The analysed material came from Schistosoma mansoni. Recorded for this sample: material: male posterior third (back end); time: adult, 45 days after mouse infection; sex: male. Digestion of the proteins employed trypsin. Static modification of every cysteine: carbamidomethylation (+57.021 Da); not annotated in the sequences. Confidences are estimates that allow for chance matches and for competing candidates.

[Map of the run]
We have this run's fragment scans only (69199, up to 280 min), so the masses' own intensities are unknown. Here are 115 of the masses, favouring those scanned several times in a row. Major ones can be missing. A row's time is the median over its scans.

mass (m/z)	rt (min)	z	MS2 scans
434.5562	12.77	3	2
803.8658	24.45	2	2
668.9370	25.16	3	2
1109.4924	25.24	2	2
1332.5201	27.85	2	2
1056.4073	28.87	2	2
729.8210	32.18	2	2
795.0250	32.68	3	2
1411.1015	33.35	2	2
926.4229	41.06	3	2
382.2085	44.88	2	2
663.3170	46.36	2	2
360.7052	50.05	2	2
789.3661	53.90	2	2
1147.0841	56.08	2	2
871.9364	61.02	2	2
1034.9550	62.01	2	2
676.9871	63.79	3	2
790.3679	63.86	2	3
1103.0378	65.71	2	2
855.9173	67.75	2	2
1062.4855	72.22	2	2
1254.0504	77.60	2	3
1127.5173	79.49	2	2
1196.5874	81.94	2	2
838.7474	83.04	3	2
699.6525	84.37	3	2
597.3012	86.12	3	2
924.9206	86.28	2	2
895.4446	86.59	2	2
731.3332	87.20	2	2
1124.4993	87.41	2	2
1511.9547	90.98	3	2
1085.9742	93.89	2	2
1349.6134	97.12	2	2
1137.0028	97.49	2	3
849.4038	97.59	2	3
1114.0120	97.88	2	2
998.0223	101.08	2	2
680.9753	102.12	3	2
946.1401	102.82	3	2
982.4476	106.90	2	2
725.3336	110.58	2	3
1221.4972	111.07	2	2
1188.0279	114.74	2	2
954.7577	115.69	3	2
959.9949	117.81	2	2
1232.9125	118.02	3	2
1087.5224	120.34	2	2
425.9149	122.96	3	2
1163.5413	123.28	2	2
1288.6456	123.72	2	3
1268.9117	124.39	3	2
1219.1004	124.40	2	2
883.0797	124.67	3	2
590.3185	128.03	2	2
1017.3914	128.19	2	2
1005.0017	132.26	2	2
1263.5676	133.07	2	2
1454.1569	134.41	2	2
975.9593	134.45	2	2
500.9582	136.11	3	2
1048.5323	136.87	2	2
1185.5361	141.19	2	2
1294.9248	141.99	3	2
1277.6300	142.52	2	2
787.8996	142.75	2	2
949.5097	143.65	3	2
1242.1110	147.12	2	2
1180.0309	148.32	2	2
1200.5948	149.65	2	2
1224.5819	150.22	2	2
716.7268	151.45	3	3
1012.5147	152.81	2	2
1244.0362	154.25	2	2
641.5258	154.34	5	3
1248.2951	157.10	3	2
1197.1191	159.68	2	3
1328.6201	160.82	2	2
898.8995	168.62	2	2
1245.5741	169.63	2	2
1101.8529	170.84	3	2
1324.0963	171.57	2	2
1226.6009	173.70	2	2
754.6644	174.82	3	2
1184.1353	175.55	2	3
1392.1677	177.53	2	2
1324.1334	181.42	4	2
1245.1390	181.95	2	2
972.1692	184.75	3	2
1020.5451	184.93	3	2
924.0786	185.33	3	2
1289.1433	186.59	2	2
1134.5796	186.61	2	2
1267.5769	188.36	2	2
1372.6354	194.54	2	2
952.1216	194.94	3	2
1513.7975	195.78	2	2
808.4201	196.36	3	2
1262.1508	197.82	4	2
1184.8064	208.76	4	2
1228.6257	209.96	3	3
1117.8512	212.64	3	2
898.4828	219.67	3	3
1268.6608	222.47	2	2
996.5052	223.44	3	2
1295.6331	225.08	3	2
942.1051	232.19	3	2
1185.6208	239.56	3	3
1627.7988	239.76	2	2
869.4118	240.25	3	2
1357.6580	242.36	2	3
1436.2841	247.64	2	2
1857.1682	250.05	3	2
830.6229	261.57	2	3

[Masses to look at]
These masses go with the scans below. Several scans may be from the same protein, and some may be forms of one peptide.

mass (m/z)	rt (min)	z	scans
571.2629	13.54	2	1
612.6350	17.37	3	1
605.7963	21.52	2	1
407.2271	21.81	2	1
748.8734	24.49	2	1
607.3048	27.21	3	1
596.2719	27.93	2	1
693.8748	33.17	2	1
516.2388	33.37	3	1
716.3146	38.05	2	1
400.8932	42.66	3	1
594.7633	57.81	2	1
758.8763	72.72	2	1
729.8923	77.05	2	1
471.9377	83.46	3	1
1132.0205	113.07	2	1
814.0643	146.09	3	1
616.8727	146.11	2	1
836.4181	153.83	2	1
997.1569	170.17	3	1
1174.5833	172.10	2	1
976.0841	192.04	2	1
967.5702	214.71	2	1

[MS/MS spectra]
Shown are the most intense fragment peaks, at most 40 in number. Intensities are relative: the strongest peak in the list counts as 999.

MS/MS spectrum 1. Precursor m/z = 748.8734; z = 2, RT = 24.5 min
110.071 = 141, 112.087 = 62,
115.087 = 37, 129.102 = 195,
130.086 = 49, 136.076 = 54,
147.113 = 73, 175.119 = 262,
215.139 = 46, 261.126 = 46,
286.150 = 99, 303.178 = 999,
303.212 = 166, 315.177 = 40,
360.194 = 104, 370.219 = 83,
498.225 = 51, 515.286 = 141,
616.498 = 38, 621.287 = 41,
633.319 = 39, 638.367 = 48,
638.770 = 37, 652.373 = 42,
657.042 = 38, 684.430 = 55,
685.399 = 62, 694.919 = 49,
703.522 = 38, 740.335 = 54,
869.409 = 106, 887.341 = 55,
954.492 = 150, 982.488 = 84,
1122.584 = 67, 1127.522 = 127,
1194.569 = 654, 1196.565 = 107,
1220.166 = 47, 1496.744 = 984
Fragment annotation:
175.119	y1 +R
303.178	y2 +Q
1127.522	y9
370.219	b3 +VNR
869.409	b7
982.488	b8 +I
1194.569	b10 +PD
286.150	y2-NH3
498.225	y4-NH3
954.492	a8
1496.744	p
112.087	immonium R-NH3
Match: VNRPCQNIPDQR
Confidence: 90%

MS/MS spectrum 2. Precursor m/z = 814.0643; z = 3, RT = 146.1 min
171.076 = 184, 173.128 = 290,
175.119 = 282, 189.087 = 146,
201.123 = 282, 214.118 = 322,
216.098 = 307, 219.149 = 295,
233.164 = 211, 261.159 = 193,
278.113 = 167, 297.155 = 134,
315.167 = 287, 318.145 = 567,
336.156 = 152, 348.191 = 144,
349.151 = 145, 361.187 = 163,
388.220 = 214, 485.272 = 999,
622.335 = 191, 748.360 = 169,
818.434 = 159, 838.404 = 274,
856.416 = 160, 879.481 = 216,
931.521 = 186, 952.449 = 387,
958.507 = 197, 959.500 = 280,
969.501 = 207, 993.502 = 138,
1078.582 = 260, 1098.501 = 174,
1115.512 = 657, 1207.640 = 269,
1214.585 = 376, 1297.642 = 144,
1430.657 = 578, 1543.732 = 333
Fragment annotation:
388.220	y4
485.272	y5 +P
622.335	y6 +H
838.404	y8 +TD
952.449	y9 +N
1115.512	y10 +Y
1214.585	y11 +V
1430.657	y13 +SE
1543.732	y14 +L
189.087	b2 +ST
336.156	b3 +F
171.076	b2-H2O
318.145	b3-H2O
173.128	SL-CO internal
201.123	SL internal
214.118	VN internal
216.098	NT internal
233.164	LF-CO internal
261.159	LF internal
278.113	YN internal
297.155	NSL-H2O internal
315.167	NSL internal
348.191	TFV internal
361.187	FVN internal
Match: STFVNSLFLSEVYNTDHPGPSK via the M+1 peak
Confidence: 90%
Also possible: STFVN[Deamidated]SLFLSEVYNTDHPGPSK (prob. 10%)

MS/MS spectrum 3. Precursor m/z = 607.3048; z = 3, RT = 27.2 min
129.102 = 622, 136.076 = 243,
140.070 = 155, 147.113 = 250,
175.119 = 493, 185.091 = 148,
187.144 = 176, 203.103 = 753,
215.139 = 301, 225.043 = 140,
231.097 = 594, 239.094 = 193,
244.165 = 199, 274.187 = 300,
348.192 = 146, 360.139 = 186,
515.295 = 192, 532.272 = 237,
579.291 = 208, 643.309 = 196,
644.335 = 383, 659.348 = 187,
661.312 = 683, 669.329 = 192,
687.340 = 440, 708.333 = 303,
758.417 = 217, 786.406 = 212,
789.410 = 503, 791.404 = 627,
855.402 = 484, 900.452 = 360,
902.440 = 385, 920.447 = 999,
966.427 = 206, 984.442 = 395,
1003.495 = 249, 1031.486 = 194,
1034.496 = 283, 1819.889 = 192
Fragment annotation:
175.119	y1 +R
274.187	y2 +V
532.272	y4 +EE
661.312	y5 +E
789.410	y6 +K
920.447	y7 +M
1034.496	y8 +N
687.340	b7
786.406	b8 +V
900.452	b9 +N
1031.486	b10 +M
643.309	y5-H2O
902.440	y7-H2O
669.329	b7-H2O
659.348	a7
758.417	a8
1003.495	a10
1819.889	p
185.091	TT-H2O internal
203.103	TT internal
Match: SSRPGTTVNMKEEEVR
Confidence: 99%

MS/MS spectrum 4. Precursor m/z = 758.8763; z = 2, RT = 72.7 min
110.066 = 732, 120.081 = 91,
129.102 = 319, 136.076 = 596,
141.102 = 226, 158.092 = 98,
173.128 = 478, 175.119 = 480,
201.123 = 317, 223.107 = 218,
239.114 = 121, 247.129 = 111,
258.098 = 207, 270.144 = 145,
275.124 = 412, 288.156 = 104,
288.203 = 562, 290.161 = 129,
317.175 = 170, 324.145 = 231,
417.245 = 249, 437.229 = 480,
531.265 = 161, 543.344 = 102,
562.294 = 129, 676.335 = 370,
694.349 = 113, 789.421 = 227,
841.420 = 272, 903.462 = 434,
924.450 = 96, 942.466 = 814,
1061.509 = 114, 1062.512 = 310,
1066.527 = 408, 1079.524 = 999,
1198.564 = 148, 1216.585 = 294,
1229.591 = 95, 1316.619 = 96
Fragment annotation:
175.119	y1 +R
562.294	y5
676.335	y6 +N
789.421	y7 +L
903.462	y8 +N
1066.527	y9 +Y
1229.591	y10 +Y
1316.619	y11 +S
201.123	b2 +SL
288.156	b3 +S
158.092	y1-NH3
270.144	b3-H2O
173.128	a2
136.076	immonium Y
Match: SLSYYNLNSQTAR
Confidence: 99%

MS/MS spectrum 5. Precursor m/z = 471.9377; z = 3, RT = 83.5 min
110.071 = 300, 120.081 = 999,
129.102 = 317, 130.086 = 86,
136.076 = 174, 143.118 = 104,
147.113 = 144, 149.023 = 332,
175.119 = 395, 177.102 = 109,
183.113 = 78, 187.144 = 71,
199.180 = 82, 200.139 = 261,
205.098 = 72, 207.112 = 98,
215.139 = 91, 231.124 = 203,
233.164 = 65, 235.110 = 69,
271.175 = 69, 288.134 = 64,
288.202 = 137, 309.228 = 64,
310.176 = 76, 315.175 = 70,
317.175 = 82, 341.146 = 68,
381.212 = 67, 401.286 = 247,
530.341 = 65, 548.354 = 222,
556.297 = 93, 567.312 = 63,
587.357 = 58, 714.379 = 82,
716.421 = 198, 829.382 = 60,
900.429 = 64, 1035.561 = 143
Fragment annotation:
175.119	y1 +R
288.202	y2 +L
401.286	y3 +L
548.354	y4 +F
1035.561	y8
271.175	y2-NH3
530.341	y4-H2O
341.146	PEN internal
110.071	immonium H
120.081	immonium F
Match: IKHPENFFLLR
Confidence: 99%

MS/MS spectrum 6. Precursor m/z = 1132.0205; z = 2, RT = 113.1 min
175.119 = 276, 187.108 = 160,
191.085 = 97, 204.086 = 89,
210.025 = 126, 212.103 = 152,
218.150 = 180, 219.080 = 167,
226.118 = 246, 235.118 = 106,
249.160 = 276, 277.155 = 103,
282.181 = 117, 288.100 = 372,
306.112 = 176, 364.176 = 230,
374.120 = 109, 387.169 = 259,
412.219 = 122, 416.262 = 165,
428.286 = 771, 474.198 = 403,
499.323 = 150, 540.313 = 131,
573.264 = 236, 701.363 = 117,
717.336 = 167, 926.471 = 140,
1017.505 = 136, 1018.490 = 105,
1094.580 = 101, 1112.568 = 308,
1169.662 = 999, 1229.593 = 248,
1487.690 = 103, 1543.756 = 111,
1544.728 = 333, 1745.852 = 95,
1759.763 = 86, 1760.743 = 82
Fragment annotation:
175.119	y1 +R
416.262	y3 +QI
1017.505	y8
1229.593	y10 +PD
1543.756	y14
Match: IFCCHGGLSPDLQNMDQIR via the M+2 peak
Confidence: 80%
Also possible: none of these (prob. 20%)

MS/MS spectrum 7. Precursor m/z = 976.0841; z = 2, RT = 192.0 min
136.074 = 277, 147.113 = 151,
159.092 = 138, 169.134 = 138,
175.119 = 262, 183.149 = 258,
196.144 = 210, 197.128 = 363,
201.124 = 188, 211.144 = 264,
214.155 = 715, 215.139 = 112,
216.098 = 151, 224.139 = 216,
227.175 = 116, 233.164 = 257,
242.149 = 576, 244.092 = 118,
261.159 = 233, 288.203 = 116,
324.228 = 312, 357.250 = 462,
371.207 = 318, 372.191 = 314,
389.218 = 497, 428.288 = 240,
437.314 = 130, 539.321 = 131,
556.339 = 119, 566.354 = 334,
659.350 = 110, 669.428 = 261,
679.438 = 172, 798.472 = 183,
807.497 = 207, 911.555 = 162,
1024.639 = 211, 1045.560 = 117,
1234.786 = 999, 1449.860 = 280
Fragment annotation:
147.113	y1 +K
357.250	y3 +PL
428.288	y4 +A
556.339	y5 +Q
669.428	y6 +L
798.472	y7 +E
911.555	y8 +L
1024.639	y9 +L
1234.786	y11 +PI
1449.860	y13 +SQ
242.149	b2 +QI
389.218	b3 +F
539.321	y5-NH3
224.139	b2-H2O
371.207	b3-H2O
372.191	b3-NH3
214.155	a2
183.149	PI-CO internal
201.124	LS internal
211.144	PI internal
216.098	SQ internal
227.175	IL internal
233.164	IF-CO internal
261.159	IF internal
324.228	PIL internal
437.314	PILL internal
566.354	PILLE internal
679.438	PILLEL internal
Match: QIFLSQPILLELQAPLK
Confidence: 99%

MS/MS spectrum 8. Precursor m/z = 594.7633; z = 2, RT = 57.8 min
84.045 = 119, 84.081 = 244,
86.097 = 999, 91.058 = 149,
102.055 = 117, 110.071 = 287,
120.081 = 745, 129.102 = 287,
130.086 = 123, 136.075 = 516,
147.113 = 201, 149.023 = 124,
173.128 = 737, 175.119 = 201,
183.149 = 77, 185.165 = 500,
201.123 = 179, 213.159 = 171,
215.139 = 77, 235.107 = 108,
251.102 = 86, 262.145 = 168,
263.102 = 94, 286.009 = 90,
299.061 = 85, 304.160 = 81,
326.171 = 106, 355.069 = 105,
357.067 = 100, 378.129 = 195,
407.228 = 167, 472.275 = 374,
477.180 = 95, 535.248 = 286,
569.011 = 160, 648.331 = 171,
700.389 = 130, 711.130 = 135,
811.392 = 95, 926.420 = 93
Fragment annotation:
175.119	y1 +R
535.248	y5
648.331	y6 +I
811.392	y7 +Y
926.420	y8 +D
263.102	b2 +FD
378.129	b3 +D
235.107	a2
84.045	immonium E-H2O
86.097	immonium L/I
102.055	immonium E
120.081	immonium F
136.075	immonium Y
Match: FDDYISGESR
Confidence: 99%

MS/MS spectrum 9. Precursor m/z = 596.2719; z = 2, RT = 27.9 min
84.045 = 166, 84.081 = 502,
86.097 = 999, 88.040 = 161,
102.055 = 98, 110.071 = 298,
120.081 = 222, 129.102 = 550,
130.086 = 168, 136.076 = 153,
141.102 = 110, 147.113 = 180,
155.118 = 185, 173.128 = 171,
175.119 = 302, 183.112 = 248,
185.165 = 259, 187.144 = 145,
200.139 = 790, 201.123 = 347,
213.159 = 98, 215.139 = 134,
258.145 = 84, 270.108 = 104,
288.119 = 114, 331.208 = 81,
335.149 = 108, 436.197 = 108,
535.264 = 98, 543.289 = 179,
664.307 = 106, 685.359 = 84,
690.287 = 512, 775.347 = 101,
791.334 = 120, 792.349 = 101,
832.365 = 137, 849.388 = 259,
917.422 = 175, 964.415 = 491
Fragment annotation:
175.119	y1 +R
335.149	y2 +C
690.287	y5 +PEE
791.334	y6 +T
288.119	b3 +ADT
270.108	b3-H2O
84.045	immonium E-H2O
86.097	immonium L/I
88.040	immonium D
102.055	immonium E
Match: ADTLTPEECR
Confidence: 99%

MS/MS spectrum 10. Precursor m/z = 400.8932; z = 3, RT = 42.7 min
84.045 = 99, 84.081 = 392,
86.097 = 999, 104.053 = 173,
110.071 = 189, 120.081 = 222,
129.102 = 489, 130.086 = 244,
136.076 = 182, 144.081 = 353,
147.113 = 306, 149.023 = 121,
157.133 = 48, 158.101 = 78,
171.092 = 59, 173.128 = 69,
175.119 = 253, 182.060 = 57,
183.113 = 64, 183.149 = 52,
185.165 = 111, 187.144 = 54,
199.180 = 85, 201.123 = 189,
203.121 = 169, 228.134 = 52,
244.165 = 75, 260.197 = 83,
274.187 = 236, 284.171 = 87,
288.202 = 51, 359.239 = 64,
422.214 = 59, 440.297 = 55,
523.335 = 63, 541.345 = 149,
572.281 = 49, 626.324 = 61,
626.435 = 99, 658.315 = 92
Fragment annotation:
147.113	y1 +K
260.197	y2 +L
187.144	y3 2+ +L
129.102	y1-H2O
130.086	y1-NH3
84.045	immonium E-H2O
84.081	immonium K-NH3
86.097	immonium L/I
104.053	immonium M
Match: VKPEDQMLLK
Confidence: 90%

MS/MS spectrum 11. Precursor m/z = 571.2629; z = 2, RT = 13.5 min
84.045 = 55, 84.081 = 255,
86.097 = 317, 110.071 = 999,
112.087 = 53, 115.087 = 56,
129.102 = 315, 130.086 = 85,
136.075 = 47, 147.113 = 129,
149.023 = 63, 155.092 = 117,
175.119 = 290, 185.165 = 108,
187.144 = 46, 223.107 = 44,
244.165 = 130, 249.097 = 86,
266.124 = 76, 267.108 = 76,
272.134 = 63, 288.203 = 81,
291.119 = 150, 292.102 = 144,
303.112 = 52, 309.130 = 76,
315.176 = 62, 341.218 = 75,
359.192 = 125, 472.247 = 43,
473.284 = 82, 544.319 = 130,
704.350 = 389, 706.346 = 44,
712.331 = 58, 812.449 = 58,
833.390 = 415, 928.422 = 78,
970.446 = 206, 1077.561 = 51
Fragment annotation:
175.119	y1 +R
473.284	y4 +AIN
544.319	y5 +A
704.350	y6 +C
833.390	y7 +E
970.446	y8 +H
309.130	b3 +GNH
272.134	y2-NH3
291.119	b3-H2O
292.102	b3-NH3
249.097	HE-H2O internal
267.108	HE internal
303.112	CAA internal
84.045	immonium E-H2O
86.097	immonium L/I
110.071	immonium H
112.087	immonium R-NH3
Match: GNHECAAINR
Confidence: 99%

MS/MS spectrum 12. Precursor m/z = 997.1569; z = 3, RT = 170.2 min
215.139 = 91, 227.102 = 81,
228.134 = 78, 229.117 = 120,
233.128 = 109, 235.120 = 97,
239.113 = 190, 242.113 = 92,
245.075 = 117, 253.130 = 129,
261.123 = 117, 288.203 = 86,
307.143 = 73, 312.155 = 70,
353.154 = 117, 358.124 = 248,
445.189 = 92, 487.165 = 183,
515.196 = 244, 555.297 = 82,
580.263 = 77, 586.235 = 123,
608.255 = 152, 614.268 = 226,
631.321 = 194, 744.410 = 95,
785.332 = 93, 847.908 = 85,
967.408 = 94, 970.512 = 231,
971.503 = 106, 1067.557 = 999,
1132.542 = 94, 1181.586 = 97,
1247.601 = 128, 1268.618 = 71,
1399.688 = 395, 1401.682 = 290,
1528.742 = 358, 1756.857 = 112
Fragment annotation:
631.321	y5
744.410	y6 +L
970.512	y8 +PE
1067.557	y9 +P
1181.586	y10 +N
1268.618	y11 +S
1528.742	y13 +PY
1132.542	b10
1247.601	b11 +D
Match: DPATEKFETLDITPYSNPPELPEVMR
Confidence: 90%

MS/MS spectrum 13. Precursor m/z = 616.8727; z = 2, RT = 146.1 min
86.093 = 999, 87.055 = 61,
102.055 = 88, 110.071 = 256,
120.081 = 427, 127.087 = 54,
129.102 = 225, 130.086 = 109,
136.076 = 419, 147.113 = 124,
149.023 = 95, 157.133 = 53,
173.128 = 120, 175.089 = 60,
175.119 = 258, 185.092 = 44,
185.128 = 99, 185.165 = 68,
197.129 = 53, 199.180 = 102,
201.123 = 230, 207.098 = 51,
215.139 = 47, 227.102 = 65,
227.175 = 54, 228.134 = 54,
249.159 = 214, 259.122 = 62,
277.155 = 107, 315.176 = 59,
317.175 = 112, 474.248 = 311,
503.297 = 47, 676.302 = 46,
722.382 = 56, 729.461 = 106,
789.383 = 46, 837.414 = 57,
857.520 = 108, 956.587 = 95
Fragment annotation:
175.119	y1 +R
503.297	y5
729.461	y7 +LI
857.520	y8 +Q
956.587	y9 +V
277.155	b2 +YL
249.159	a2
136.076	immonium Y
Match: YLVQLILSGAR
Confidence: 99%

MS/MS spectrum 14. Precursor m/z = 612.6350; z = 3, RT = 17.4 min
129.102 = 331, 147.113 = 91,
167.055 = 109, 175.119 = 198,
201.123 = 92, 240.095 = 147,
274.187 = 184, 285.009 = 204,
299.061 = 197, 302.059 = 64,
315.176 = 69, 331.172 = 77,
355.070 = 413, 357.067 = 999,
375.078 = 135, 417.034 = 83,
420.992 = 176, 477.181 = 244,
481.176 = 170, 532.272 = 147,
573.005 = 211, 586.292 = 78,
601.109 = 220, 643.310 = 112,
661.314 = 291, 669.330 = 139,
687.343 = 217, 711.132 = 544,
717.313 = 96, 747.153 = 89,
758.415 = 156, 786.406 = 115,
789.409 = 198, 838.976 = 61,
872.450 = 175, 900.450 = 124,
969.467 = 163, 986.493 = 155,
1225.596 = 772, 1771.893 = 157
Compared with scan 3, the neutral mass is about 15.99 Da heavier. Shared peaks include that scan's b7, b8, b9, y1, y2, y4, y5 and y6.
Fragment annotation:
175.119	y1 +R
274.187	y2 +V
532.272	y4 +EE
661.314	y5 +E
789.409	y6 +K
331.172	b3 +SSR
586.292	b6 +PGT
687.343	b7 +T
786.406	b8 +V
900.450	b9 +N
872.450	y7-CH4SO
986.493	y8-CH4SO
669.330	b7-H2O
758.415	a8
Match: SSRPGTTVNM[Oxidation]KEEEVR
Confidence: 99%

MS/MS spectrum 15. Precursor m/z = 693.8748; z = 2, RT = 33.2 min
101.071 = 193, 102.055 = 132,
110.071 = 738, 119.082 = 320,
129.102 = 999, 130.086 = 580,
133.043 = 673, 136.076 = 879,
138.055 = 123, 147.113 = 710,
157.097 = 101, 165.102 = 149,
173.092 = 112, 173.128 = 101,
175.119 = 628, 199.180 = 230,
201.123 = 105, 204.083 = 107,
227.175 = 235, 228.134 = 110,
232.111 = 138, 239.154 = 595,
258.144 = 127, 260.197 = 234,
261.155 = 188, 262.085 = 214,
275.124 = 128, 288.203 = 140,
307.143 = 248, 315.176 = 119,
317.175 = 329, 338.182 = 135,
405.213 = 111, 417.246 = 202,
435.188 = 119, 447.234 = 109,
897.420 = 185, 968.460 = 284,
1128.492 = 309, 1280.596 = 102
Fragment annotation:
147.113	y1 +K
260.197	y2 +L
129.102	y1-H2O
130.086	y1-NH3
338.182	HTV internal
101.071	immonium Q
110.071	immonium H
133.043	immonium C(cam)
Match: TTCVQSHTVILK
Confidence: 60%
Also possible: none of these (prob. 40%)

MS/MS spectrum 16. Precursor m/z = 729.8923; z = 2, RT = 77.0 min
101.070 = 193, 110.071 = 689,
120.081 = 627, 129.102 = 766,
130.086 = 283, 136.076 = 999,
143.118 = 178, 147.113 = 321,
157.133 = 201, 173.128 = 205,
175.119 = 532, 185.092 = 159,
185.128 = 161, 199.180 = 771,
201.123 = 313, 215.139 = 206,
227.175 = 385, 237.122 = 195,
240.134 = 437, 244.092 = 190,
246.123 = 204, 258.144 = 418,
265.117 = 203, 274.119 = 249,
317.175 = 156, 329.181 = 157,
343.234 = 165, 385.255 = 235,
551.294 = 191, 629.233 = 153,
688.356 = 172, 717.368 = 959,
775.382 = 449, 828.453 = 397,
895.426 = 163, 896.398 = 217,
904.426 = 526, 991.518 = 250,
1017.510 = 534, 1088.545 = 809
Fragment annotation:
175.119	y1 +R
551.294	y4 +FQT
688.356	y5 +H
775.382	y6 +S
904.426	y7 +E
1017.510	y8 +L
1088.545	y9 +A
201.123	b2 +LS
258.144	b3 +G
240.134	b3-H2O
173.128	a2
157.133	IA-CO internal
185.128	IA internal
329.181	SGIA internal
101.070	immonium Q
110.071	immonium H
120.081	immonium F
Match: LSGIALESHFQTR
Confidence: 90%

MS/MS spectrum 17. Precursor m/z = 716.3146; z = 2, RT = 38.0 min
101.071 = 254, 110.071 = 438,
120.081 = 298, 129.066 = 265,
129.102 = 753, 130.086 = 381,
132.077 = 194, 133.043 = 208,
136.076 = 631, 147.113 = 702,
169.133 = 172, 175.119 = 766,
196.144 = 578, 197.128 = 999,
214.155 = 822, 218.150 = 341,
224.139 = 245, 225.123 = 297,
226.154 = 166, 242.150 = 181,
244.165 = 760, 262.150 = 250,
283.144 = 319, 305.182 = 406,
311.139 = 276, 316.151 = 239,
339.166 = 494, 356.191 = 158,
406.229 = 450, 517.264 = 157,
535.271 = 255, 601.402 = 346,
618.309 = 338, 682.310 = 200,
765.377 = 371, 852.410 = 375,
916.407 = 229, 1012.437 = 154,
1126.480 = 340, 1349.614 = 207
Fragment annotation:
147.113	y1 +K
218.150	y2 +A
305.182	y3 +S
406.229	y4 +T
535.271	y5 +E
682.310	y6 +M[Oxidation]
916.407	y8 +SF
242.150	b2 +QL
356.191	b3 +N
129.102	y1-H2O
130.086	y1-NH3
517.264	y5-H2O
618.309	y6-CH4SO
765.377	y7-CH4SO
852.410	y8-CH4SO
1012.437	y9-CH4SO
1126.480	y10-CH4SO
224.139	b2-H2O
225.123	b2-NH3
339.166	b3-NH3
101.071	a1
214.155	a2
120.081	immonium F
133.043	immonium C(cam)
Match: QLNCSFM[Oxidation]ETSAK
Confidence: 99%

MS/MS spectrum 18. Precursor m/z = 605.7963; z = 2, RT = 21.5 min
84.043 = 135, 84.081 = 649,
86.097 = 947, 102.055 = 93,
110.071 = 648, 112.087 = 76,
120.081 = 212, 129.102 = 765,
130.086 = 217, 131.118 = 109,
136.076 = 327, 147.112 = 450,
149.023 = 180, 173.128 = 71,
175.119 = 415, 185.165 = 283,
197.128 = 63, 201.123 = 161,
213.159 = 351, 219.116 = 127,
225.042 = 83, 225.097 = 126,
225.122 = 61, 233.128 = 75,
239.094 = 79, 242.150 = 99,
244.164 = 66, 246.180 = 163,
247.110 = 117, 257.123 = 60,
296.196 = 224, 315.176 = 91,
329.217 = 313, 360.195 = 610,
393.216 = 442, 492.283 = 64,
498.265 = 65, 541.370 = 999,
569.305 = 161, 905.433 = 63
Fragment annotation: none
Match: not identified

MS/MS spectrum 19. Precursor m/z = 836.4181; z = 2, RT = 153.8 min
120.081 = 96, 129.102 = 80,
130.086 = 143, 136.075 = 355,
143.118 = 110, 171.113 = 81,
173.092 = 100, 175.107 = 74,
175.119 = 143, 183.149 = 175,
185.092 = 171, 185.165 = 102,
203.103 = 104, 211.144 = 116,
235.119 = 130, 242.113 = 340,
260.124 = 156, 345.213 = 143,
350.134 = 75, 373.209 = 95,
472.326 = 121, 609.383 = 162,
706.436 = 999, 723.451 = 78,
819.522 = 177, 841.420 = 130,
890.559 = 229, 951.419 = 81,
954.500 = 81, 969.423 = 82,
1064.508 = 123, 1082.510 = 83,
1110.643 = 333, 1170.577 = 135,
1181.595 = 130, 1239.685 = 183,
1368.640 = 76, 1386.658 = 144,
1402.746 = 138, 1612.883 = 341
Fragment annotation:
175.119	y1 +R
841.420	y6
954.500	y7 +I
1170.577	y9 +SE
1386.658	y11 +SE
173.092	b2 +TA
373.209	b4 +LS
1368.640	y11-H2O
345.213	a4
120.081	immonium F
136.075	immonium Y
Match: TALSESEIFNYLER
Confidence: 99%

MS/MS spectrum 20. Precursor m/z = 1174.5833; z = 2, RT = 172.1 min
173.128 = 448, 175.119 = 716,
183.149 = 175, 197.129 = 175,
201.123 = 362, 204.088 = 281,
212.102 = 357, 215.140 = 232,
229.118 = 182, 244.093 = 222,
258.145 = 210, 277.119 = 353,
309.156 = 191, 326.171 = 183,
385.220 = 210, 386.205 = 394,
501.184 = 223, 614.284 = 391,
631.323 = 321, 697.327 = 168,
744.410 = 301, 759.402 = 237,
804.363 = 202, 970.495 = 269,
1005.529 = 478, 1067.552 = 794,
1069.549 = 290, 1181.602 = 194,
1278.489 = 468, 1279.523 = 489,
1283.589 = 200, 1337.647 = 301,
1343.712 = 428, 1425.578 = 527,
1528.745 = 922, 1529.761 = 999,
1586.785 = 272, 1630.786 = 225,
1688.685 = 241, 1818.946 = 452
Relative to scan 12, the neutral mass is about 641.30 Da lighter. Recurring here: that scan's y5, y6, y8, y9, y10 and y13.
Fragment annotation:
175.119	y1 +R
631.323	y5
744.410	y6 +L
970.495	y8 +PE
1067.552	y9 +P
1181.602	y10 +N
1528.745	y13 +PYS
277.119	b2 +FE
309.156	NPP internal
326.171	PEV internal
1529.761	y13 isotope
Match: FETLDITPYSNPPELPEVMR
Confidence: 90%

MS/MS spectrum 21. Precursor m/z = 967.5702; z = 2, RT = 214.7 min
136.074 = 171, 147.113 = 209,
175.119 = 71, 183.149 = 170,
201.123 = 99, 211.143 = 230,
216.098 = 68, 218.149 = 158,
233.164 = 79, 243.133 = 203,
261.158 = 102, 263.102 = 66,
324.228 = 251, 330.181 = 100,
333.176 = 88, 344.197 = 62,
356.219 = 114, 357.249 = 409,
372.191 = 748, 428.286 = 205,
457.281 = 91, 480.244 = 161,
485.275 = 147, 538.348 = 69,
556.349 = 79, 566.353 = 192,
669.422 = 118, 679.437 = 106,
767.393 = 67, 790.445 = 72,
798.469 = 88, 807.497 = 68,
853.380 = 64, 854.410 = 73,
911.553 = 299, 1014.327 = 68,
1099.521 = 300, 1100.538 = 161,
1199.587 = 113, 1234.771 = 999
Compared with scan 7, this peptide measures about 17.03 Da lighter. Recurring here: that scan's y1, y3, y4, y5, y6, y7, y8 and y11. Moved by the same mass: that scan's b3 to 372.191.
Fragment annotation:
147.113	y1 +K
357.249	y3 +PL
428.286	y4 +A
556.349	y5 +Q
669.422	y6 +L
798.469	y7 +E
911.553	y8 +L
1234.771	y11 +PIL
372.191	b3 +[Gln->pyro-Glu]-QIF
485.275	b4 +L
344.197	a3
457.281	a4
183.149	PI-CO internal
201.123	LS internal
211.143	PI internal
216.098	SQ internal
233.164	IF-CO internal
243.133	LE internal
261.158	IF internal
324.228	PIL internal
356.219	LLE internal
566.353	PILLE internal
679.437	PILLEL internal
Match: [Gln->pyro-Glu]-QIFLSQPILLELQAPLK
Confidence: 99%

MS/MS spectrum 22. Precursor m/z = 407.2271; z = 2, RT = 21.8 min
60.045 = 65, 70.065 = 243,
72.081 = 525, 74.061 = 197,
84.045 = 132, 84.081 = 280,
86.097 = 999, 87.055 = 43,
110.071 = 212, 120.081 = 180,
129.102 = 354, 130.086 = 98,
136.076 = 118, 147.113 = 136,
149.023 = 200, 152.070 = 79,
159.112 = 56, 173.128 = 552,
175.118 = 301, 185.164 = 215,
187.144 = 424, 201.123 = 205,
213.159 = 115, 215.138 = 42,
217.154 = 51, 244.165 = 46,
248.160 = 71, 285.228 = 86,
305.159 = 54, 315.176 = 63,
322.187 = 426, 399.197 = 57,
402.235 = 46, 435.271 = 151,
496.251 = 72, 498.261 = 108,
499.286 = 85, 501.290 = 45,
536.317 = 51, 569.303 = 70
Fragment annotation: none
Match: no peptide assigned

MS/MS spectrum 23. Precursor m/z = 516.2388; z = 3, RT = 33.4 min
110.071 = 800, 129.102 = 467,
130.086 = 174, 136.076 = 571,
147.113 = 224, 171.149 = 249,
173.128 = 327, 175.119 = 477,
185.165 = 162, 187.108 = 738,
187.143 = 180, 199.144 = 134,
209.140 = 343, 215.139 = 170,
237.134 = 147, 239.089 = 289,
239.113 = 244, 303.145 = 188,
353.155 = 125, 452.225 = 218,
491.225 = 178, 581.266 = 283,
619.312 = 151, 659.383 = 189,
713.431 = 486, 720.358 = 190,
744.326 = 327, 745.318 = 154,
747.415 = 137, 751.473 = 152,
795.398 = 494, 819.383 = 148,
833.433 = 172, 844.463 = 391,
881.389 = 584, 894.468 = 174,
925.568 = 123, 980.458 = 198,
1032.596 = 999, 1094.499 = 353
Fragment annotation:
175.119	y1 +R
452.225	y3 +NY
581.266	y4 +E
744.326	y5 +Y
881.389	y6 +H
980.458	y7 +V
1094.499	y8 +N
187.108	a2
353.155	THN internal
110.071	immonium H
136.076	immonium Y
Match: DVTHNVHYENYR
Confidence: 99%

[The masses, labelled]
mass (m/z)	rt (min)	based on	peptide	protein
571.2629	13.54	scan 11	GNHECAAINR	Serine/threonine-protein phosphatase (G4V7P4)
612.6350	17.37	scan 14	SSRPGTTVNM[Oxidation]KEEEVR	Serine/threonine-protein phosphatase (G4V7P4)
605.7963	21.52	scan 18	unknown	-
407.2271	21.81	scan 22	unknown	-
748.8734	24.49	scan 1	VNRPCQNIPDQR	Septin-7.2 (G4VAK1)
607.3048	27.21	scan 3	SSRPGTTVNMKEEEVR	Serine/threonine-protein phosphatase (G4V7P4)
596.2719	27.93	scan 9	ADTLTPEECR	Septin-7.2 (G4VAK1)
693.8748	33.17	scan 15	TTCVQSHTVILK (uncertain)	Septin-7.2 (G4VAK1), if the peptide is right
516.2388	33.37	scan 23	DVTHNVHYENYR	Septin-7.2 (G4VAK1)
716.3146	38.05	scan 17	QLNCSFM[Oxidation]ETSAK	small monomeric GTPase (G4VE67)
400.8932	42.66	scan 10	VKPEDQMLLK	Putative elongin B (A0A5K4EHA3)
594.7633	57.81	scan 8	FDDYISGESR	Septin-7.2 (G4VAK1)
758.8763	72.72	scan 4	SLSYYNLNSQTAR	Putative elongin B (A0A5K4EHA3)
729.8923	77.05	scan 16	LSGIALESHFQTR	Septin-7.2 (G4VAK1)
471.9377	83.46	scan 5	IKHPENFFLLR	Serine/threonine-protein phosphatase (G4V7P4)
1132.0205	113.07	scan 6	IFCCHGGLSPDLQNMDQIR via the M+2 peak (uncertain)	Serine/threonine-protein phosphatase (G4V7P4), if the peptide is right
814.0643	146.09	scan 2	STFVNSLFLSEVYNTDHPGPSK via the M+1 peak	Septin-7.2 (G4VAK1)
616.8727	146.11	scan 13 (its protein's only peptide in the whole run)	YLVQLILSGAR	Putative mitochondria associated granulocyte macrophage csf signaling molecule (G4VF32) (rests on one peptide)
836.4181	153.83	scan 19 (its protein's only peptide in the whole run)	TALSESEIFNYLER	DUF862 domain-containing protein (A0A3Q0KGT8) (rests on one peptide)
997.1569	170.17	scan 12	DPATEKFETLDITPYSNPPELPEVMR	Putative elongin B (A0A5K4EHA3)
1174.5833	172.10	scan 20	FETLDITPYSNPPELPEVMR	Putative elongin B (A0A5K4EHA3)
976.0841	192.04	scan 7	QIFLSQPILLELQAPLK	Serine/threonine-protein phosphatase (G4V7P4)
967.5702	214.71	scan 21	[Gln->pyro-Glu]-QIFLSQPILLELQAPLK	Serine/threonine-protein phosphatase (G4V7P4)

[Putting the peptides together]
- Scans 1, 2, 8, 9, 16 and 23: 6 peptides of Septin-7.2 (G4VAK1). These scans cover residues 101-122, 175-196, 235-244, 345-356 and 360-372 of its 498 residues. Scan 15 may belong here too.
- Scans 3, 5, 7, 11, 14 and 21: 4 peptides of Serine/threonine-protein phosphatase (G4V7P4). These scans cover residues 19-34, 42-58 and 110-130 of its 322 residues. Scan 6 may belong here too.
- Scans 4, 10, 12 and 20: 4 peptides of Putative elongin B (A0A5K4EHA3). These scans cover residues 37-46, 56-68 and 81-106 of its 125 residues.